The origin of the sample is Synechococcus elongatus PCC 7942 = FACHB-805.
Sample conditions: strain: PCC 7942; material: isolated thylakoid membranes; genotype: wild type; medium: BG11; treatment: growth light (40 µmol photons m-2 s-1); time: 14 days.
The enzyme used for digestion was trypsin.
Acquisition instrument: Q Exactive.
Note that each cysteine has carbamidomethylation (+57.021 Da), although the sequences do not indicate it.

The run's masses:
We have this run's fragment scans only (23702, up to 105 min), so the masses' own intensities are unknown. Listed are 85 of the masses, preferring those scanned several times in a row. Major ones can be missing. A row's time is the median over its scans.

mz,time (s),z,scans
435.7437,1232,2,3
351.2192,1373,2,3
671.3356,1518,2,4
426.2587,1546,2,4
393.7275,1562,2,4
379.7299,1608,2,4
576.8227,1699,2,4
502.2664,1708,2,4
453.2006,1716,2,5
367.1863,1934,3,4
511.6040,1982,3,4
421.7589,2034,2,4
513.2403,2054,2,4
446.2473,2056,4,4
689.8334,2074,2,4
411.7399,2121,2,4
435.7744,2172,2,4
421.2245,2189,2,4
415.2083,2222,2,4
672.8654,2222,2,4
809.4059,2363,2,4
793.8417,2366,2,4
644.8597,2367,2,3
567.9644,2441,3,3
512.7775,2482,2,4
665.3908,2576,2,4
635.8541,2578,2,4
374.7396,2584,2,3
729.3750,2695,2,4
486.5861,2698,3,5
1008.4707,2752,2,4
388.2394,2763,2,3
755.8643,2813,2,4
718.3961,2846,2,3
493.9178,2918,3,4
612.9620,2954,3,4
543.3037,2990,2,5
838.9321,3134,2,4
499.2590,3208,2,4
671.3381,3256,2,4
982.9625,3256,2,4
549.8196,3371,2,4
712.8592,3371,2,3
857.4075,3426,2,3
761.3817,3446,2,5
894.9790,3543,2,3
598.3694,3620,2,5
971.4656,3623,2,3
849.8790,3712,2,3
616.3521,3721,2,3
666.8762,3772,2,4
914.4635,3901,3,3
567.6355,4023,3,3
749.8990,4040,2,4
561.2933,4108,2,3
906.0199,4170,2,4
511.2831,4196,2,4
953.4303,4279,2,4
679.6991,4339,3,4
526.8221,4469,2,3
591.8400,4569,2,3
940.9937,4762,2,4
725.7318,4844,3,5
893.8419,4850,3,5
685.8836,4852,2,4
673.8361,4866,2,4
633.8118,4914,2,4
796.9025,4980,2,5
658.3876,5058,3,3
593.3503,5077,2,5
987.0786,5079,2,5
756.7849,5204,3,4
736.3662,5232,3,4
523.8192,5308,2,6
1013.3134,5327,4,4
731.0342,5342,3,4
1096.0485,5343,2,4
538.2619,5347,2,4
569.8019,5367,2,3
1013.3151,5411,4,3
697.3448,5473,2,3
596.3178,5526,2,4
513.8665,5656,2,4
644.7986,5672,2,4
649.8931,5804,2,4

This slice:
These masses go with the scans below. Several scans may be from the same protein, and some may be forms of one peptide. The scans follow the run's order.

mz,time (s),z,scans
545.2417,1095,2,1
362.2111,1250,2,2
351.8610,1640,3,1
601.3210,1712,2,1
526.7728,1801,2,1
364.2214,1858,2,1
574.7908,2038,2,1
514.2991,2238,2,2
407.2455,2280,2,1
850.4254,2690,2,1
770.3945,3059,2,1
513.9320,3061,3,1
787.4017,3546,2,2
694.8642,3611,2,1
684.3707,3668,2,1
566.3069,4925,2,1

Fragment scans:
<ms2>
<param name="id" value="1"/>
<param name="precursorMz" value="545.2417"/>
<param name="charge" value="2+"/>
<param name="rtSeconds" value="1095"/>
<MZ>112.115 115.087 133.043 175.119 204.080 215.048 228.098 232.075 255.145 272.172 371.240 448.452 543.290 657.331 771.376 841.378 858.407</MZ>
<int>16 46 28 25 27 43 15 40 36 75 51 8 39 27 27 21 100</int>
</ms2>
Plausible peptides:
1. ACSNNGDVPR (0.99)
From: Uncharacterized protein (sek0041, Q8GA99)
Peak labels:
m/z 175.12: y1
m/z 272.17: y2
m/z 371.24: y3
m/z 543.29: y5
m/z 657.33: y6
m/z 771.38: y7
m/z 858.41: y8
m/z 232.08: b2
m/z 255.15: y2-NH3
m/z 841.38: y8-NH3
m/z 204.08: a2
m/z 133.04: imm C(cam)

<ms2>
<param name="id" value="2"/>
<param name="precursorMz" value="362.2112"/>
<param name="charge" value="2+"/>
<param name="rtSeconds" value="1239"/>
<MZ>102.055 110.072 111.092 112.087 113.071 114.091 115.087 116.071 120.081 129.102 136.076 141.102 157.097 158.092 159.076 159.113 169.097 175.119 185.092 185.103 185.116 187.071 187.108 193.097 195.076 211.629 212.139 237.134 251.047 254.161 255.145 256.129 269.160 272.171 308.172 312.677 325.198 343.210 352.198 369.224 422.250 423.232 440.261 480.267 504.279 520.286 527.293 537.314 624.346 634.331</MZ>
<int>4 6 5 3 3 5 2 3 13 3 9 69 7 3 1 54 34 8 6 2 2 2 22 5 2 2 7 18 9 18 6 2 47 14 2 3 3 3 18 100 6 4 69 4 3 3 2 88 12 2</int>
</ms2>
Plausible peptides:
1. VSPAPRP (0.99)
From: Uncharacterized protein (sek0041, Q8GA99)
Peak labels:
m/z 116.07: y1
m/z 272.17: y2
m/z 369.22: y3
m/z 440.26: y4
m/z 537.31: y5
m/z 269.16: y5^2+
m/z 624.35: y6
m/z 312.68: y6^2+
m/z 187.11: b2
m/z 254.16: y2-H2O
m/z 255.15: y2-NH3
m/z 352.20: y3-NH3
m/z 422.25: y4-H2O
m/z 423.23: y4-NH3
m/z 520.29: y5-NH3
m/z 169.10: b2-H2O
m/z 159.11: a2
m/z 157.10: internal SP-CO
m/z 185.09: internal SP
m/z 256.13: internal SPA
m/z 325.20: internal APR
m/z 112.09: imm R-NH3

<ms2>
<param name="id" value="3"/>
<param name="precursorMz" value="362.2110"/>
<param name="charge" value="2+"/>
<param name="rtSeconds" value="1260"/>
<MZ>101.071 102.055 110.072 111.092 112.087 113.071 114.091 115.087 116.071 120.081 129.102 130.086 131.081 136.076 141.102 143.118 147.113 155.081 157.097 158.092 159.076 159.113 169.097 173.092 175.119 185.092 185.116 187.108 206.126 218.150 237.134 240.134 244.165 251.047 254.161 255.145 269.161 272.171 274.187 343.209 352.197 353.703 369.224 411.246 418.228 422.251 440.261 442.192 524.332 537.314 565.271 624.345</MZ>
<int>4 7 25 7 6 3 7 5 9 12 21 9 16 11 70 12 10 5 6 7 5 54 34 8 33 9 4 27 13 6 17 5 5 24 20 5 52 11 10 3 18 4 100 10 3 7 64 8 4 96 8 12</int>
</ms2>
The same precursor as scan 2 and at about the same time. Recurring here: scan 2's b2, y1, y2, y3, y4, y5, y5^2+ and y6.
Plausible peptides:
1. VSPAPRP (0.99)
From: Uncharacterized protein (sek0041, Q8GA99)
Peak labels:
m/z 116.07: y1
m/z 272.17: y2
m/z 369.22: y3
m/z 440.26: y4
m/z 537.31: y5
m/z 269.16: y5^2+
m/z 624.35: y6
m/z 187.11: b2
m/z 254.16: y2-H2O
m/z 255.15: y2-NH3
m/z 352.20: y3-NH3
m/z 422.25: y4-H2O
m/z 169.10: b2-H2O
m/z 159.11: a2
m/z 157.10: internal SP-CO
m/z 185.09: internal SP
m/z 112.09: imm R-NH3

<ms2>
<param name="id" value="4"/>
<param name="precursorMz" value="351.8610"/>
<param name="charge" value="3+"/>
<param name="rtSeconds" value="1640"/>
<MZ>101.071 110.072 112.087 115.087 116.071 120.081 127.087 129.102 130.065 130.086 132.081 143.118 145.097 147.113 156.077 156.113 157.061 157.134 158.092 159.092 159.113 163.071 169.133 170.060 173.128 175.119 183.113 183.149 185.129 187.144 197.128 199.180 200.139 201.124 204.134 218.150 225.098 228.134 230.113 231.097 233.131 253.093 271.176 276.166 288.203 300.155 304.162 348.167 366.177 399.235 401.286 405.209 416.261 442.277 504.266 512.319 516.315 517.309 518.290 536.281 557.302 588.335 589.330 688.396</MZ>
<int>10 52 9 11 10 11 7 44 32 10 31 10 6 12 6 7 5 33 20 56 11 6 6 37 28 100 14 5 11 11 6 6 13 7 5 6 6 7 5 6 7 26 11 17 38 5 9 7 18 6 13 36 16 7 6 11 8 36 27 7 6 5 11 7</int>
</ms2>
Plausible peptides:
1. LDHVAITER (0.99)
From: Glucose-6-phosphate isomerase (pgi, Q31LL0)
Peak labels:
m/z 175.12: y1
m/z 304.16: y2
m/z 405.21: y3
m/z 518.29: y4
m/z 589.33: y5
m/z 688.40: y6
m/z 366.18: b3
m/z 536.28: b5
m/z 158.09: y1-NH3
m/z 348.17: b3-H2O
m/z 201.12: a2
m/z 110.07: imm H
m/z 112.09: imm R-NH3

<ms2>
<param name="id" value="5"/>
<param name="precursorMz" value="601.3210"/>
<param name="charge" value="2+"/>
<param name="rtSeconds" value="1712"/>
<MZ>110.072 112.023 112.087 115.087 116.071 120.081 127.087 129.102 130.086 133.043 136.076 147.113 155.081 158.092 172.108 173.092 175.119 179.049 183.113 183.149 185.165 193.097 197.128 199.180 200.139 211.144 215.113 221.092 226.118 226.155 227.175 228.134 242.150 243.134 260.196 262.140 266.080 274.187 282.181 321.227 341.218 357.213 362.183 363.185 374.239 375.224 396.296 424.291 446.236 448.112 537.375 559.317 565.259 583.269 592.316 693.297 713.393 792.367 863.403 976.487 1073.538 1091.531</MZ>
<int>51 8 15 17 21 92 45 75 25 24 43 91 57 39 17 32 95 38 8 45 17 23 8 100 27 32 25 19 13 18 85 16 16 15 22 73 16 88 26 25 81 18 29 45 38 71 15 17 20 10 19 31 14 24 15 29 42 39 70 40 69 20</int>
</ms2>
Plausible peptides:
1. KPLAVASCAER (0.99)
From: Uncharacterized protein (sek0041, Q8GA99)
Peak labels:
m/z 175.12: y1
m/z 693.30: y6
m/z 792.37: y7
m/z 863.40: y8
m/z 976.49: y9
m/z 1073.54: y10
m/z 226.16: b2
m/z 158.09: y1-NH3
m/z 321.23: b3-H2O
m/z 282.18: b6-NH3^2+
m/z 592.32: precursor-H2O^2+
m/z 242.15: internal AVA
m/z 112.09: imm R-NH3
m/z 133.04: imm C(cam)

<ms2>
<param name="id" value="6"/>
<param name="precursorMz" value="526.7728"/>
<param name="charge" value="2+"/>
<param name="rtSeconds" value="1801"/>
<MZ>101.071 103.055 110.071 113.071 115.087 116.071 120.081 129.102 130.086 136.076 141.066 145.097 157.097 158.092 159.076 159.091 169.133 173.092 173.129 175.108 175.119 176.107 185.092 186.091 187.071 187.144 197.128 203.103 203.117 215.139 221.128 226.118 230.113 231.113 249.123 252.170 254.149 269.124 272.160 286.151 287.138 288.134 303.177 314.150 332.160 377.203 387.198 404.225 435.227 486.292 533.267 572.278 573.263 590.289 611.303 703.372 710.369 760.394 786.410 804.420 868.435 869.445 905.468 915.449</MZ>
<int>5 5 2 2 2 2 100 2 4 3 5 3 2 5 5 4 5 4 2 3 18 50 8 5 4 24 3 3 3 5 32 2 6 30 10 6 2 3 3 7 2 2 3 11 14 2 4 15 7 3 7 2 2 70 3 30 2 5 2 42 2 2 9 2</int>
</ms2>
Plausible peptides:
1. FTTLGETQR (0.99)
From: Uncharacterized protein (sek0041, Q8GA99)
Peak labels:
m/z 175.12: y1
m/z 303.18: y2
m/z 404.23: y3
m/z 533.27: y4
m/z 590.29: y5
m/z 703.37: y6
m/z 804.42: y7
m/z 905.47: y8
m/z 249.12: b2
m/z 158.09: y1-NH3
m/z 286.15: y2-NH3
m/z 387.20: y3-NH3
m/z 572.28: y5-H2O
m/z 573.26: y5-NH3
m/z 287.14: y5-NH3^2+
m/z 786.41: y7-H2O
m/z 231.11: b2-H2O
m/z 332.16: b3-H2O
m/z 221.13: a2
m/z 159.08: internal GE-CO
m/z 175.11: internal TT-CO
m/z 185.09: internal TT-H2O
m/z 187.07: internal GE
m/z 187.14: internal TL-CO
m/z 197.13: internal TL-H2O
m/z 203.10: internal TT
m/z 215.14: internal TL
m/z 230.11: internal TQ
m/z 254.15: internal TLG-H2O
m/z 272.16: internal TLG
m/z 101.07: imm Q
m/z 120.08: imm F

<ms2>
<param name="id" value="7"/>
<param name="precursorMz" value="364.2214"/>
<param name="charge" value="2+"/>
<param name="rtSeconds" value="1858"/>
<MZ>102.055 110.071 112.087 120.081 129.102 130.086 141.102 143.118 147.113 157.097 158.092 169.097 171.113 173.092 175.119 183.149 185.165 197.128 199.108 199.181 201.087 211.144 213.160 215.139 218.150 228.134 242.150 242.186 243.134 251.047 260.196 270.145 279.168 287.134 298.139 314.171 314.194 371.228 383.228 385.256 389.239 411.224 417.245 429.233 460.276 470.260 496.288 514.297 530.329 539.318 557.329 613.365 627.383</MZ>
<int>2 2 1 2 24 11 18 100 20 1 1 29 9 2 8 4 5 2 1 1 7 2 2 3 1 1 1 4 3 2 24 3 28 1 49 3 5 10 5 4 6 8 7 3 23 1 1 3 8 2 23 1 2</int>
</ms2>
Plausible peptides:
1. APVAELK (0.80)
From: Possible ribosomal protein L36 (Synpcc7942_1567, Q31MX2), if the peptide is right
Peak labels:
m/z 147.11: y1
m/z 260.20: y2
m/z 389.24: y3
m/z 460.28: y4
m/z 169.10: b2
m/z 129.10: y1-H2O
m/z 130.09: y1-NH3
m/z 242.19: y2-H2O
m/z 371.23: y3-H2O
m/z 141.10: a2
m/z 314.17: internal AEL
m/z 102.06: imm E

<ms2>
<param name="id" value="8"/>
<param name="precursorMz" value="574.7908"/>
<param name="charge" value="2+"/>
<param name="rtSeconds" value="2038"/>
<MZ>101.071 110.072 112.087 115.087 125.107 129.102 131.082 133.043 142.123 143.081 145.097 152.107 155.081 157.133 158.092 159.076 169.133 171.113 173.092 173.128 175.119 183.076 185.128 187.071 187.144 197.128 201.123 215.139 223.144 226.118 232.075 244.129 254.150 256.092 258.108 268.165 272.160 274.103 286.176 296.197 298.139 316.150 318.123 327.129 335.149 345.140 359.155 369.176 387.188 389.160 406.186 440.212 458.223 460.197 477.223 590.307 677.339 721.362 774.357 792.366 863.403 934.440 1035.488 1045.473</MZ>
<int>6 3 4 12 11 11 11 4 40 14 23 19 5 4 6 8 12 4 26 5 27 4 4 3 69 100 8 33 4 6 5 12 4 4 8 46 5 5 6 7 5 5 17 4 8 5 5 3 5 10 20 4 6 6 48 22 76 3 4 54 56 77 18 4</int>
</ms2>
Plausible peptides:
1. LTAADSLAACR (0.99)
From: Uncharacterized protein (sek0041, Q8GA99)
Peak labels:
m/z 175.12: y1
m/z 335.15: y2
m/z 406.19: y3
m/z 477.22: y4
m/z 590.31: y5
m/z 677.34: y6
m/z 792.37: y7
m/z 863.40: y8
m/z 934.44: y9
m/z 1035.49: y10
m/z 215.14: b2
m/z 286.18: b3
m/z 158.09: y1-NH3
m/z 318.12: y2-NH3
m/z 389.16: y3-NH3
m/z 460.20: y4-NH3
m/z 774.36: y7-H2O
m/z 197.13: b2-H2O
m/z 268.17: b3-H2O
m/z 187.14: a2
m/z 115.09: internal AA-CO
m/z 143.08: internal AA
m/z 145.10: internal TA-CO
m/z 155.08: internal TA-H2O
m/z 157.13: internal LA-CO
m/z 159.08: internal AD-CO
m/z 173.09: internal TA
m/z 173.13: internal SL-CO
m/z 185.13: internal LA
m/z 187.07: internal AD
m/z 201.12: internal SL
m/z 226.12: internal TAA-H2O
m/z 232.08: internal AC
m/z 244.13: internal TAA
m/z 254.15: internal SLA-H2O
m/z 256.09: internal ADS-H2O
m/z 258.11: internal AAD
m/z 272.16: internal SLA
m/z 274.10: internal ADS
m/z 298.14: internal DSL-H2O
m/z 316.15: internal DSL
m/z 345.14: internal AADS
m/z 359.16: internal TAAD
m/z 387.19: internal ADSL
m/z 112.09: imm R-NH3
m/z 133.04: imm C(cam)

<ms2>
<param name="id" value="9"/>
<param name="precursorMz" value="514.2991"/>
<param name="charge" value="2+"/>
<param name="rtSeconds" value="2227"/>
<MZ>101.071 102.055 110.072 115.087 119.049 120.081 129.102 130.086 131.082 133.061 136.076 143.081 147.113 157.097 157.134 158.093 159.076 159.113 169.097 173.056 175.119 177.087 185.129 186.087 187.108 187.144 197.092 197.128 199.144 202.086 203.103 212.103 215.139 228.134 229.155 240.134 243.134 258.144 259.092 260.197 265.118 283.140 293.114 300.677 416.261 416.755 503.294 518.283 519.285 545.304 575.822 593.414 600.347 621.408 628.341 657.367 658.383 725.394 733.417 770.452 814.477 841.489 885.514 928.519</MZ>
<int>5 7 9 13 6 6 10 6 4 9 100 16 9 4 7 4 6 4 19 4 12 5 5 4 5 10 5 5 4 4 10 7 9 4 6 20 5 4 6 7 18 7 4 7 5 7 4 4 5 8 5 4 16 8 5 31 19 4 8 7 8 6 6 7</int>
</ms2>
Plausible peptides:
1. AANLLEQLR (0.50)
2. AAAGVLEIQR (0.35)
More than one peptide fits the precursor and some of the fragments.
From: Transaldolase (tal, Q5N127), if the peptide is right
Peak labels (top candidate):
m/z 175.12: y1
m/z 416.26: y3
m/z 545.30: y4
m/z 658.38: y5
m/z 885.51: y7
m/z 143.08: b2
m/z 158.09: y1-NH3
m/z 115.09: a2
m/z 101.07: imm Q
m/z 102.06: imm E

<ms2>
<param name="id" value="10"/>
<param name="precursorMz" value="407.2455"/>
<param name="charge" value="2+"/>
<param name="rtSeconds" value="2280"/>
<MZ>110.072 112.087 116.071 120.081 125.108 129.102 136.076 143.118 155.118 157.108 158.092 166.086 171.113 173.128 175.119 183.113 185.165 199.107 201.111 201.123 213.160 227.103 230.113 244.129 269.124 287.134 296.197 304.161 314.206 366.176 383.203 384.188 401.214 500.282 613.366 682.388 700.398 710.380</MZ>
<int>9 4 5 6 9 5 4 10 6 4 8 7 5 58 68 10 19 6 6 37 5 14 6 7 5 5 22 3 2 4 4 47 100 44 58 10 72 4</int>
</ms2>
Plausible peptides:
1. LSLVPER (0.99)
From: Uncharacterized protein (sek0041, Q8GA99)
Peak labels:
m/z 175.12: y1
m/z 304.16: y2
m/z 401.21: y3
m/z 500.28: y4
m/z 613.37: y5
m/z 700.40: y6
m/z 201.12: b2
m/z 314.21: b3
m/z 157.11: y1-H2O
m/z 158.09: y1-NH3
m/z 287.13: y2-NH3
m/z 383.20: y3-H2O
m/z 384.19: y3-NH3
m/z 682.39: y6-H2O
m/z 183.11: b2-H2O
m/z 296.20: b3-H2O
m/z 173.13: a2
m/z 185.17: internal LV-CO
m/z 199.11: internal PE-CO
m/z 213.16: internal LV
m/z 227.10: internal PE
m/z 112.09: imm R-NH3

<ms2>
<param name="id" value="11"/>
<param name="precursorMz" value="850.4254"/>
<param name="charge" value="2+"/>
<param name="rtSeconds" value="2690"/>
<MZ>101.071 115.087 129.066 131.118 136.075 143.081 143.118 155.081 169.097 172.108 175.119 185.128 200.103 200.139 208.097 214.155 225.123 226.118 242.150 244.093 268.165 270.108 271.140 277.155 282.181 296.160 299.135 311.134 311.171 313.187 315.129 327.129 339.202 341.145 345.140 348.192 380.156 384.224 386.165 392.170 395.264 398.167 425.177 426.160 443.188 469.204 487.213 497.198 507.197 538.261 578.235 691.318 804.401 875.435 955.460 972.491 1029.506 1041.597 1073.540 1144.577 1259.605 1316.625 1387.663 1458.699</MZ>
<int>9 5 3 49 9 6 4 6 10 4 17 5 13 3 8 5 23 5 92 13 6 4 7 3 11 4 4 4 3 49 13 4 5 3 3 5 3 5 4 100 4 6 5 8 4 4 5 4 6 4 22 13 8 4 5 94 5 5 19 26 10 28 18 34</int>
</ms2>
Plausible peptides:
1. LQAAGDATPALIADGCR (0.99)
From: Uncharacterized protein (sek0041, Q8GA99)
Peak labels:
m/z 175.12: y1
m/z 392.17: y3
m/z 507.20: y4
m/z 578.24: y5
m/z 691.32: y6
m/z 804.40: y7
m/z 875.44: y8
m/z 972.49: y9
m/z 1073.54: y10
m/z 1144.58: y11
m/z 1259.61: y12
m/z 1316.63: y13
m/z 1387.66: y14
m/z 1458.70: y15
m/z 242.15: b2
m/z 313.19: b3
m/z 384.22: b4
m/z 955.46: y9-NH3
m/z 225.12: b2-NH3
m/z 296.16: b3-NH3
m/z 538.26: b6-H2O
m/z 214.16: a2
m/z 115.09: internal AA-CO
m/z 129.07: internal AG
m/z 143.08: internal AA
m/z 169.10: internal PA
m/z 172.11: internal QA-CO
m/z 185.13: internal AL
m/z 200.10: internal QA
m/z 244.09: internal AGD
m/z 271.14: internal QAA
m/z 282.18: internal PAL
m/z 315.13: internal AAGD
m/z 345.14: internal GDAT
m/z 395.26: internal PALI
m/z 101.07: imm Q

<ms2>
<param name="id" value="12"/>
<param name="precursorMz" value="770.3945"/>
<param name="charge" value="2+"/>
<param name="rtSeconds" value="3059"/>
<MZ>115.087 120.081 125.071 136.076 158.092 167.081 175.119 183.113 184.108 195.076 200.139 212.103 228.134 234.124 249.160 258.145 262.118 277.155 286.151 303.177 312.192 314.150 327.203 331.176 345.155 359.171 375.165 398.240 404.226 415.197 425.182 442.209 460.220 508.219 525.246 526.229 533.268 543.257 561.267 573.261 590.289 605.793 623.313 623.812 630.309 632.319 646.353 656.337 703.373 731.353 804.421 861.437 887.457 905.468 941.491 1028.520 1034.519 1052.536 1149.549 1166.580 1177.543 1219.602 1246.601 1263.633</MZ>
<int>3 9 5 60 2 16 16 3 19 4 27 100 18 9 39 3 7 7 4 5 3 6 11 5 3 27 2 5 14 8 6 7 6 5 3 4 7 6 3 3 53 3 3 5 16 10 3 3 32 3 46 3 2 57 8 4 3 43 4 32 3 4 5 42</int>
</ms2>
Against scan 6, this peptide measures about 487.24 Da heavier. Shared peaks include that scan's y1, y2, y3, y4, y5, y6, y7 and y8.
Plausible peptides:
1. IYPNFTTLGETQR (0.99)
From: Uncharacterized protein (sek0041, Q8GA99)
Peak labels:
m/z 175.12: y1
m/z 303.18: y2
m/z 404.23: y3
m/z 533.27: y4
m/z 590.29: y5
m/z 703.37: y6
m/z 804.42: y7
m/z 905.47: y8
m/z 1052.54: y9
m/z 1166.58: y10
m/z 1263.63: y11
m/z 632.32: y11^2+
m/z 277.16: b2
m/z 158.09: y1-NH3
m/z 286.15: y2-NH3
m/z 573.26: y5-NH3
m/z 887.46: y8-H2O
m/z 1034.52: y9-H2O
m/z 1149.55: y10-NH3
m/z 1246.60: y11-NH3
m/z 623.31: y11-H2O^2+
m/z 623.81: y11-NH3^2+
m/z 1219.60: b11-H2O
m/z 249.16: a2
m/z 184.11: internal PN-CO
m/z 212.10: internal PN
m/z 234.12: internal NF-CO
m/z 262.12: internal NF
m/z 359.17: internal PNF
m/z 375.17: internal YPN
m/z 460.22: internal PNFT
m/z 561.27: internal PNFTT
m/z 120.08: imm F
m/z 136.08: imm Y

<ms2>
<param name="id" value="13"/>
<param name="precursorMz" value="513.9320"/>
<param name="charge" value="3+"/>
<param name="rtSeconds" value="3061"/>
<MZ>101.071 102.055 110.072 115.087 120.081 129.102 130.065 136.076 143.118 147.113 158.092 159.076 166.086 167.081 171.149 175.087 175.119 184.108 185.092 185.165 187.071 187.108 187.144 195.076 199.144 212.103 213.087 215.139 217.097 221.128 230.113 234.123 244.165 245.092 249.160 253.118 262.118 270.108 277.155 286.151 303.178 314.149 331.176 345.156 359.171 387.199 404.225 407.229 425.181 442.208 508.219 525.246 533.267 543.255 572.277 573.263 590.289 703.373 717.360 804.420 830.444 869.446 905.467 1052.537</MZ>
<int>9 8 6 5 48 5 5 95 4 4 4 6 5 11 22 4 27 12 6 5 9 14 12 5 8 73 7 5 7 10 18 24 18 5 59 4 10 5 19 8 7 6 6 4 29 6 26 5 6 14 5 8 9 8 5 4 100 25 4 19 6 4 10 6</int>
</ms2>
Same neutral mass as scan 12, at another charge and at about the same time. Shared peaks include that scan's y2, y3, y4, y5, y6, y7, y8 and y9.
Plausible peptides:
1. IYPNFTTLGETQR (0.99)
From: Uncharacterized protein (sek0041, Q8GA99)
Peak labels:
m/z 175.12: y1
m/z 303.18: y2
m/z 404.23: y3
m/z 533.27: y4
m/z 590.29: y5
m/z 703.37: y6
m/z 804.42: y7
m/z 905.47: y8
m/z 1052.54: y9
m/z 277.16: b2
m/z 158.09: y1-NH3
m/z 286.15: y2-NH3
m/z 387.20: y3-NH3
m/z 572.28: y5-H2O
m/z 573.26: y5-NH3
m/z 249.16: a2
m/z 159.08: internal GE-CO
m/z 184.11: internal PN-CO
m/z 187.07: internal GE
m/z 187.14: internal TL-CO
m/z 212.10: internal PN
m/z 215.14: internal TL
m/z 230.11: internal TQ
m/z 234.12: internal NF-CO
m/z 262.12: internal NF
m/z 359.17: internal PNF
m/z 101.07: imm Q
m/z 102.06: imm E
m/z 120.08: imm F
m/z 136.08: imm Y

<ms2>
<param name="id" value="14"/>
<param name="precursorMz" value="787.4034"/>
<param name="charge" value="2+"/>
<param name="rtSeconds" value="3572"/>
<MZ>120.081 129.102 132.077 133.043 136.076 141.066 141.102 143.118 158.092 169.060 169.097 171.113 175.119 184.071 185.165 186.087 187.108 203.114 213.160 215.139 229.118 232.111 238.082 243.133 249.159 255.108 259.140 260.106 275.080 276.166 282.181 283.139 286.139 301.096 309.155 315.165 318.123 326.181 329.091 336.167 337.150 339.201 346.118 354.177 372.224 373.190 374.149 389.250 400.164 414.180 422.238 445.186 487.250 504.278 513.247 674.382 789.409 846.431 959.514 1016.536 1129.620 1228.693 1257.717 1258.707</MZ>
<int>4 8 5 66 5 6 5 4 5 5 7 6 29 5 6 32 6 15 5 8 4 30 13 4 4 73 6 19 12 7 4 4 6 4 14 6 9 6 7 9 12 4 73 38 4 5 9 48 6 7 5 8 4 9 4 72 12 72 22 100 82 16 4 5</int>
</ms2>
Plausible peptides:
1. ANCVLGLGDGLDLTR (0.99)
From: Uncharacterized protein (sek0041, Q8GA99)
Peak labels:
m/z 175.12: y1
m/z 276.17: y2
m/z 389.25: y3
m/z 504.28: y4
m/z 674.38: y6
m/z 789.41: y7
m/z 846.43: y8
m/z 959.51: y9
m/z 1016.54: y10
m/z 1129.62: y11
m/z 1228.69: y12
m/z 186.09: b2
m/z 346.12: b3
m/z 445.19: b4
m/z 259.14: y2-NH3
m/z 372.22: y3-NH3
m/z 487.25: y4-NH3
m/z 169.06: b2-NH3
m/z 329.09: b3-NH3
m/z 158.09: a2
m/z 318.12: a3
m/z 143.12: internal LG-CO
m/z 171.11: internal LG
m/z 185.17: internal VL-CO
m/z 213.16: internal VL
m/z 215.14: internal LT
m/z 229.12: internal LD
m/z 232.11: internal CV-CO
m/z 260.11: internal CV
m/z 275.08: internal NC
m/z 286.14: internal LGD
m/z 373.19: internal CVL
m/z 374.15: internal NCV
m/z 133.04: imm C(cam)

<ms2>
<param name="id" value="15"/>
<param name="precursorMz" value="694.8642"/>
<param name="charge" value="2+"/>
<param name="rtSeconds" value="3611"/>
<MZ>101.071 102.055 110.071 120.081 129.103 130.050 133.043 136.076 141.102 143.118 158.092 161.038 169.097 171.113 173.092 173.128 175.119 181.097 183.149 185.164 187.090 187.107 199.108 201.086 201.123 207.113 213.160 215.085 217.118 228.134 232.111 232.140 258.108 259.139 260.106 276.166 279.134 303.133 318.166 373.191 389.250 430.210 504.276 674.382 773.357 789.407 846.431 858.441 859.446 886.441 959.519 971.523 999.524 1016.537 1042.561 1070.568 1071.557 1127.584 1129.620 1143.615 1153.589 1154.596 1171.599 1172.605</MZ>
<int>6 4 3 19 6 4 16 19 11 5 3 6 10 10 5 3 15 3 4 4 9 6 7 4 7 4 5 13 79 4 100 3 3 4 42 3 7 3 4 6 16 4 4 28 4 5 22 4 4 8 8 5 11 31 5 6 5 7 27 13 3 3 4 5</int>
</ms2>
Against scan 14, this peptide measures about 185.08 Da lighter. The peaks in common include scan 14's y3, y4, y6, y7, y8, y9, y10 and y11. Moved by the same mass: scan 14's b4 to 260.11 (b2 here).
Plausible peptides:
1. CVLGLGDGLDLTR (0.99)
From: Uncharacterized protein (sek0041, Q8GA99)
Peak labels:
m/z 175.12: y1
m/z 276.17: y2
m/z 389.25: y3
m/z 504.28: y4
m/z 674.38: y6
m/z 789.41: y7
m/z 846.43: y8
m/z 959.52: y9
m/z 1016.54: y10
m/z 1129.62: y11
m/z 260.11: b2
m/z 373.19: b3
m/z 430.21: b4
m/z 158.09: y1-NH3
m/z 259.14: y2-NH3
m/z 133.04: a1
m/z 232.11: a2
m/z 143.12: internal LG-CO
m/z 171.11: internal LG
m/z 185.16: internal VL-CO
m/z 213.16: internal VL
m/z 228.13: internal GLG

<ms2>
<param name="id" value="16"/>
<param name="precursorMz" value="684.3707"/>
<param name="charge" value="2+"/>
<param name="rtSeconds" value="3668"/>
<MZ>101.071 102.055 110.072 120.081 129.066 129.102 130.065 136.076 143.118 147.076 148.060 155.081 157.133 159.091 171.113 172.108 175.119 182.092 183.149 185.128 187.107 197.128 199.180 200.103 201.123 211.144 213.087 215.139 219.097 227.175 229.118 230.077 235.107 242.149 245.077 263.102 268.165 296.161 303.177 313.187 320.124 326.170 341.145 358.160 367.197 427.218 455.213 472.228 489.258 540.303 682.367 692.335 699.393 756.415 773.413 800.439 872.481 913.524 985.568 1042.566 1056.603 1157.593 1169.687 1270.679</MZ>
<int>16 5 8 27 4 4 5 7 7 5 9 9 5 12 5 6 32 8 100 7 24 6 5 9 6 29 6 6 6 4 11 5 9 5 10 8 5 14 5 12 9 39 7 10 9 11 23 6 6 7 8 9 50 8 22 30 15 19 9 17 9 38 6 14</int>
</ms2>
Plausible peptides:
1. PLDELTPLWQR (0.99)
From: Uncharacterized protein (Synpcc7942_1664, Q31MM5)
Peak labels:
m/z 175.12: y1
m/z 303.18: y2
m/z 489.26: y3
m/z 699.39: y5
m/z 800.44: y6
m/z 913.52: y7
m/z 1042.57: y8
m/z 1157.59: y9
m/z 1270.68: y10
m/z 211.14: b2
m/z 326.17: b3
m/z 455.21: b4
m/z 472.23: y3-NH3
m/z 682.37: y5-NH3
m/z 183.15: a2
m/z 427.22: a4
m/z 197.13: internal LT-H2O
m/z 201.12: internal LD-CO
m/z 215.14: internal LT
m/z 229.12: internal LD
m/z 245.08: internal DE
m/z 358.16: internal LDE
m/z 101.07: imm Q
m/z 102.06: imm E
m/z 159.09: imm W

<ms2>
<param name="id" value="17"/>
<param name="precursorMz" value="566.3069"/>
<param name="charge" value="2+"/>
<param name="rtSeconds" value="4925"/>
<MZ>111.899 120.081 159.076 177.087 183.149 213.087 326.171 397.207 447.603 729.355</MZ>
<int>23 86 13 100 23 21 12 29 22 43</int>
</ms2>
Plausible peptides:
1. DPIAFGAGLLSA (0.90)
From: Uncharacterized protein (Synpcc7942_1664, Q31MM5)
Peak labels:
m/z 177.09: y2
m/z 213.09: b2
m/z 326.17: b3
m/z 397.21: b4
m/z 729.36: b8
m/z 159.08: y2-H2O
m/z 120.08: imm F

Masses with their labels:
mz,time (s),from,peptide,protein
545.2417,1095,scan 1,ACSNNGDVPR,Uncharacterized protein (Q8GA99)
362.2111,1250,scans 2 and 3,VSPAPRP,Uncharacterized protein (Q8GA99)
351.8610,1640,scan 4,LDHVAITER,pgi
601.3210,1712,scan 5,KPLAVASCAER,Uncharacterized protein (Q8GA99)
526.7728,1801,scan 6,FTTLGETQR,Uncharacterized protein (Q8GA99)
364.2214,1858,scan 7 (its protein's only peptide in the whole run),APVAELK (uncertain),"Possible ribosomal protein L36 (Q31MX2), if the peptide is right (rests on one peptide)"
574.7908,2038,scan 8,LTAADSLAACR,Uncharacterized protein (Q8GA99)
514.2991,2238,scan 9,AANLLEQLR (only a guess),"tal, if the peptide is right"
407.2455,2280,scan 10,LSLVPER,Uncharacterized protein (Q8GA99)
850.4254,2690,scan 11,LQAAGDATPALIADGCR,Uncharacterized protein (Q8GA99)
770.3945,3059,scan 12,IYPNFTTLGETQR,Uncharacterized protein (Q8GA99)
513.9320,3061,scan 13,IYPNFTTLGETQR,Uncharacterized protein (Q8GA99)
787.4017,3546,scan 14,ANCVLGLGDGLDLTR,Uncharacterized protein (Q8GA99)
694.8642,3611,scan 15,CVLGLGDGLDLTR,Uncharacterized protein (Q8GA99)
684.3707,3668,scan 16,PLDELTPLWQR,Uncharacterized protein (Q31MM5)
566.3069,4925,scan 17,DPIAFGAGLLSA,Uncharacterized protein (Q31MM5)

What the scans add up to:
- Scans 1, 2, 3, 5, 6, 8, 10, 11, 12, 13, 14 and 15: 10 peptides of Uncharacterized protein (sek0041, Q8GA99). These scans cover residues 83-93, 97-131, 133-147, 153-162, 164-176 and 182-188 of its 188 residues.
- Scans 16 and 17: 2 peptides of Uncharacterized protein (Synpcc7942_1664, Q31MM5). These scans cover residues 2-12 and 16-27 of its 64 residues.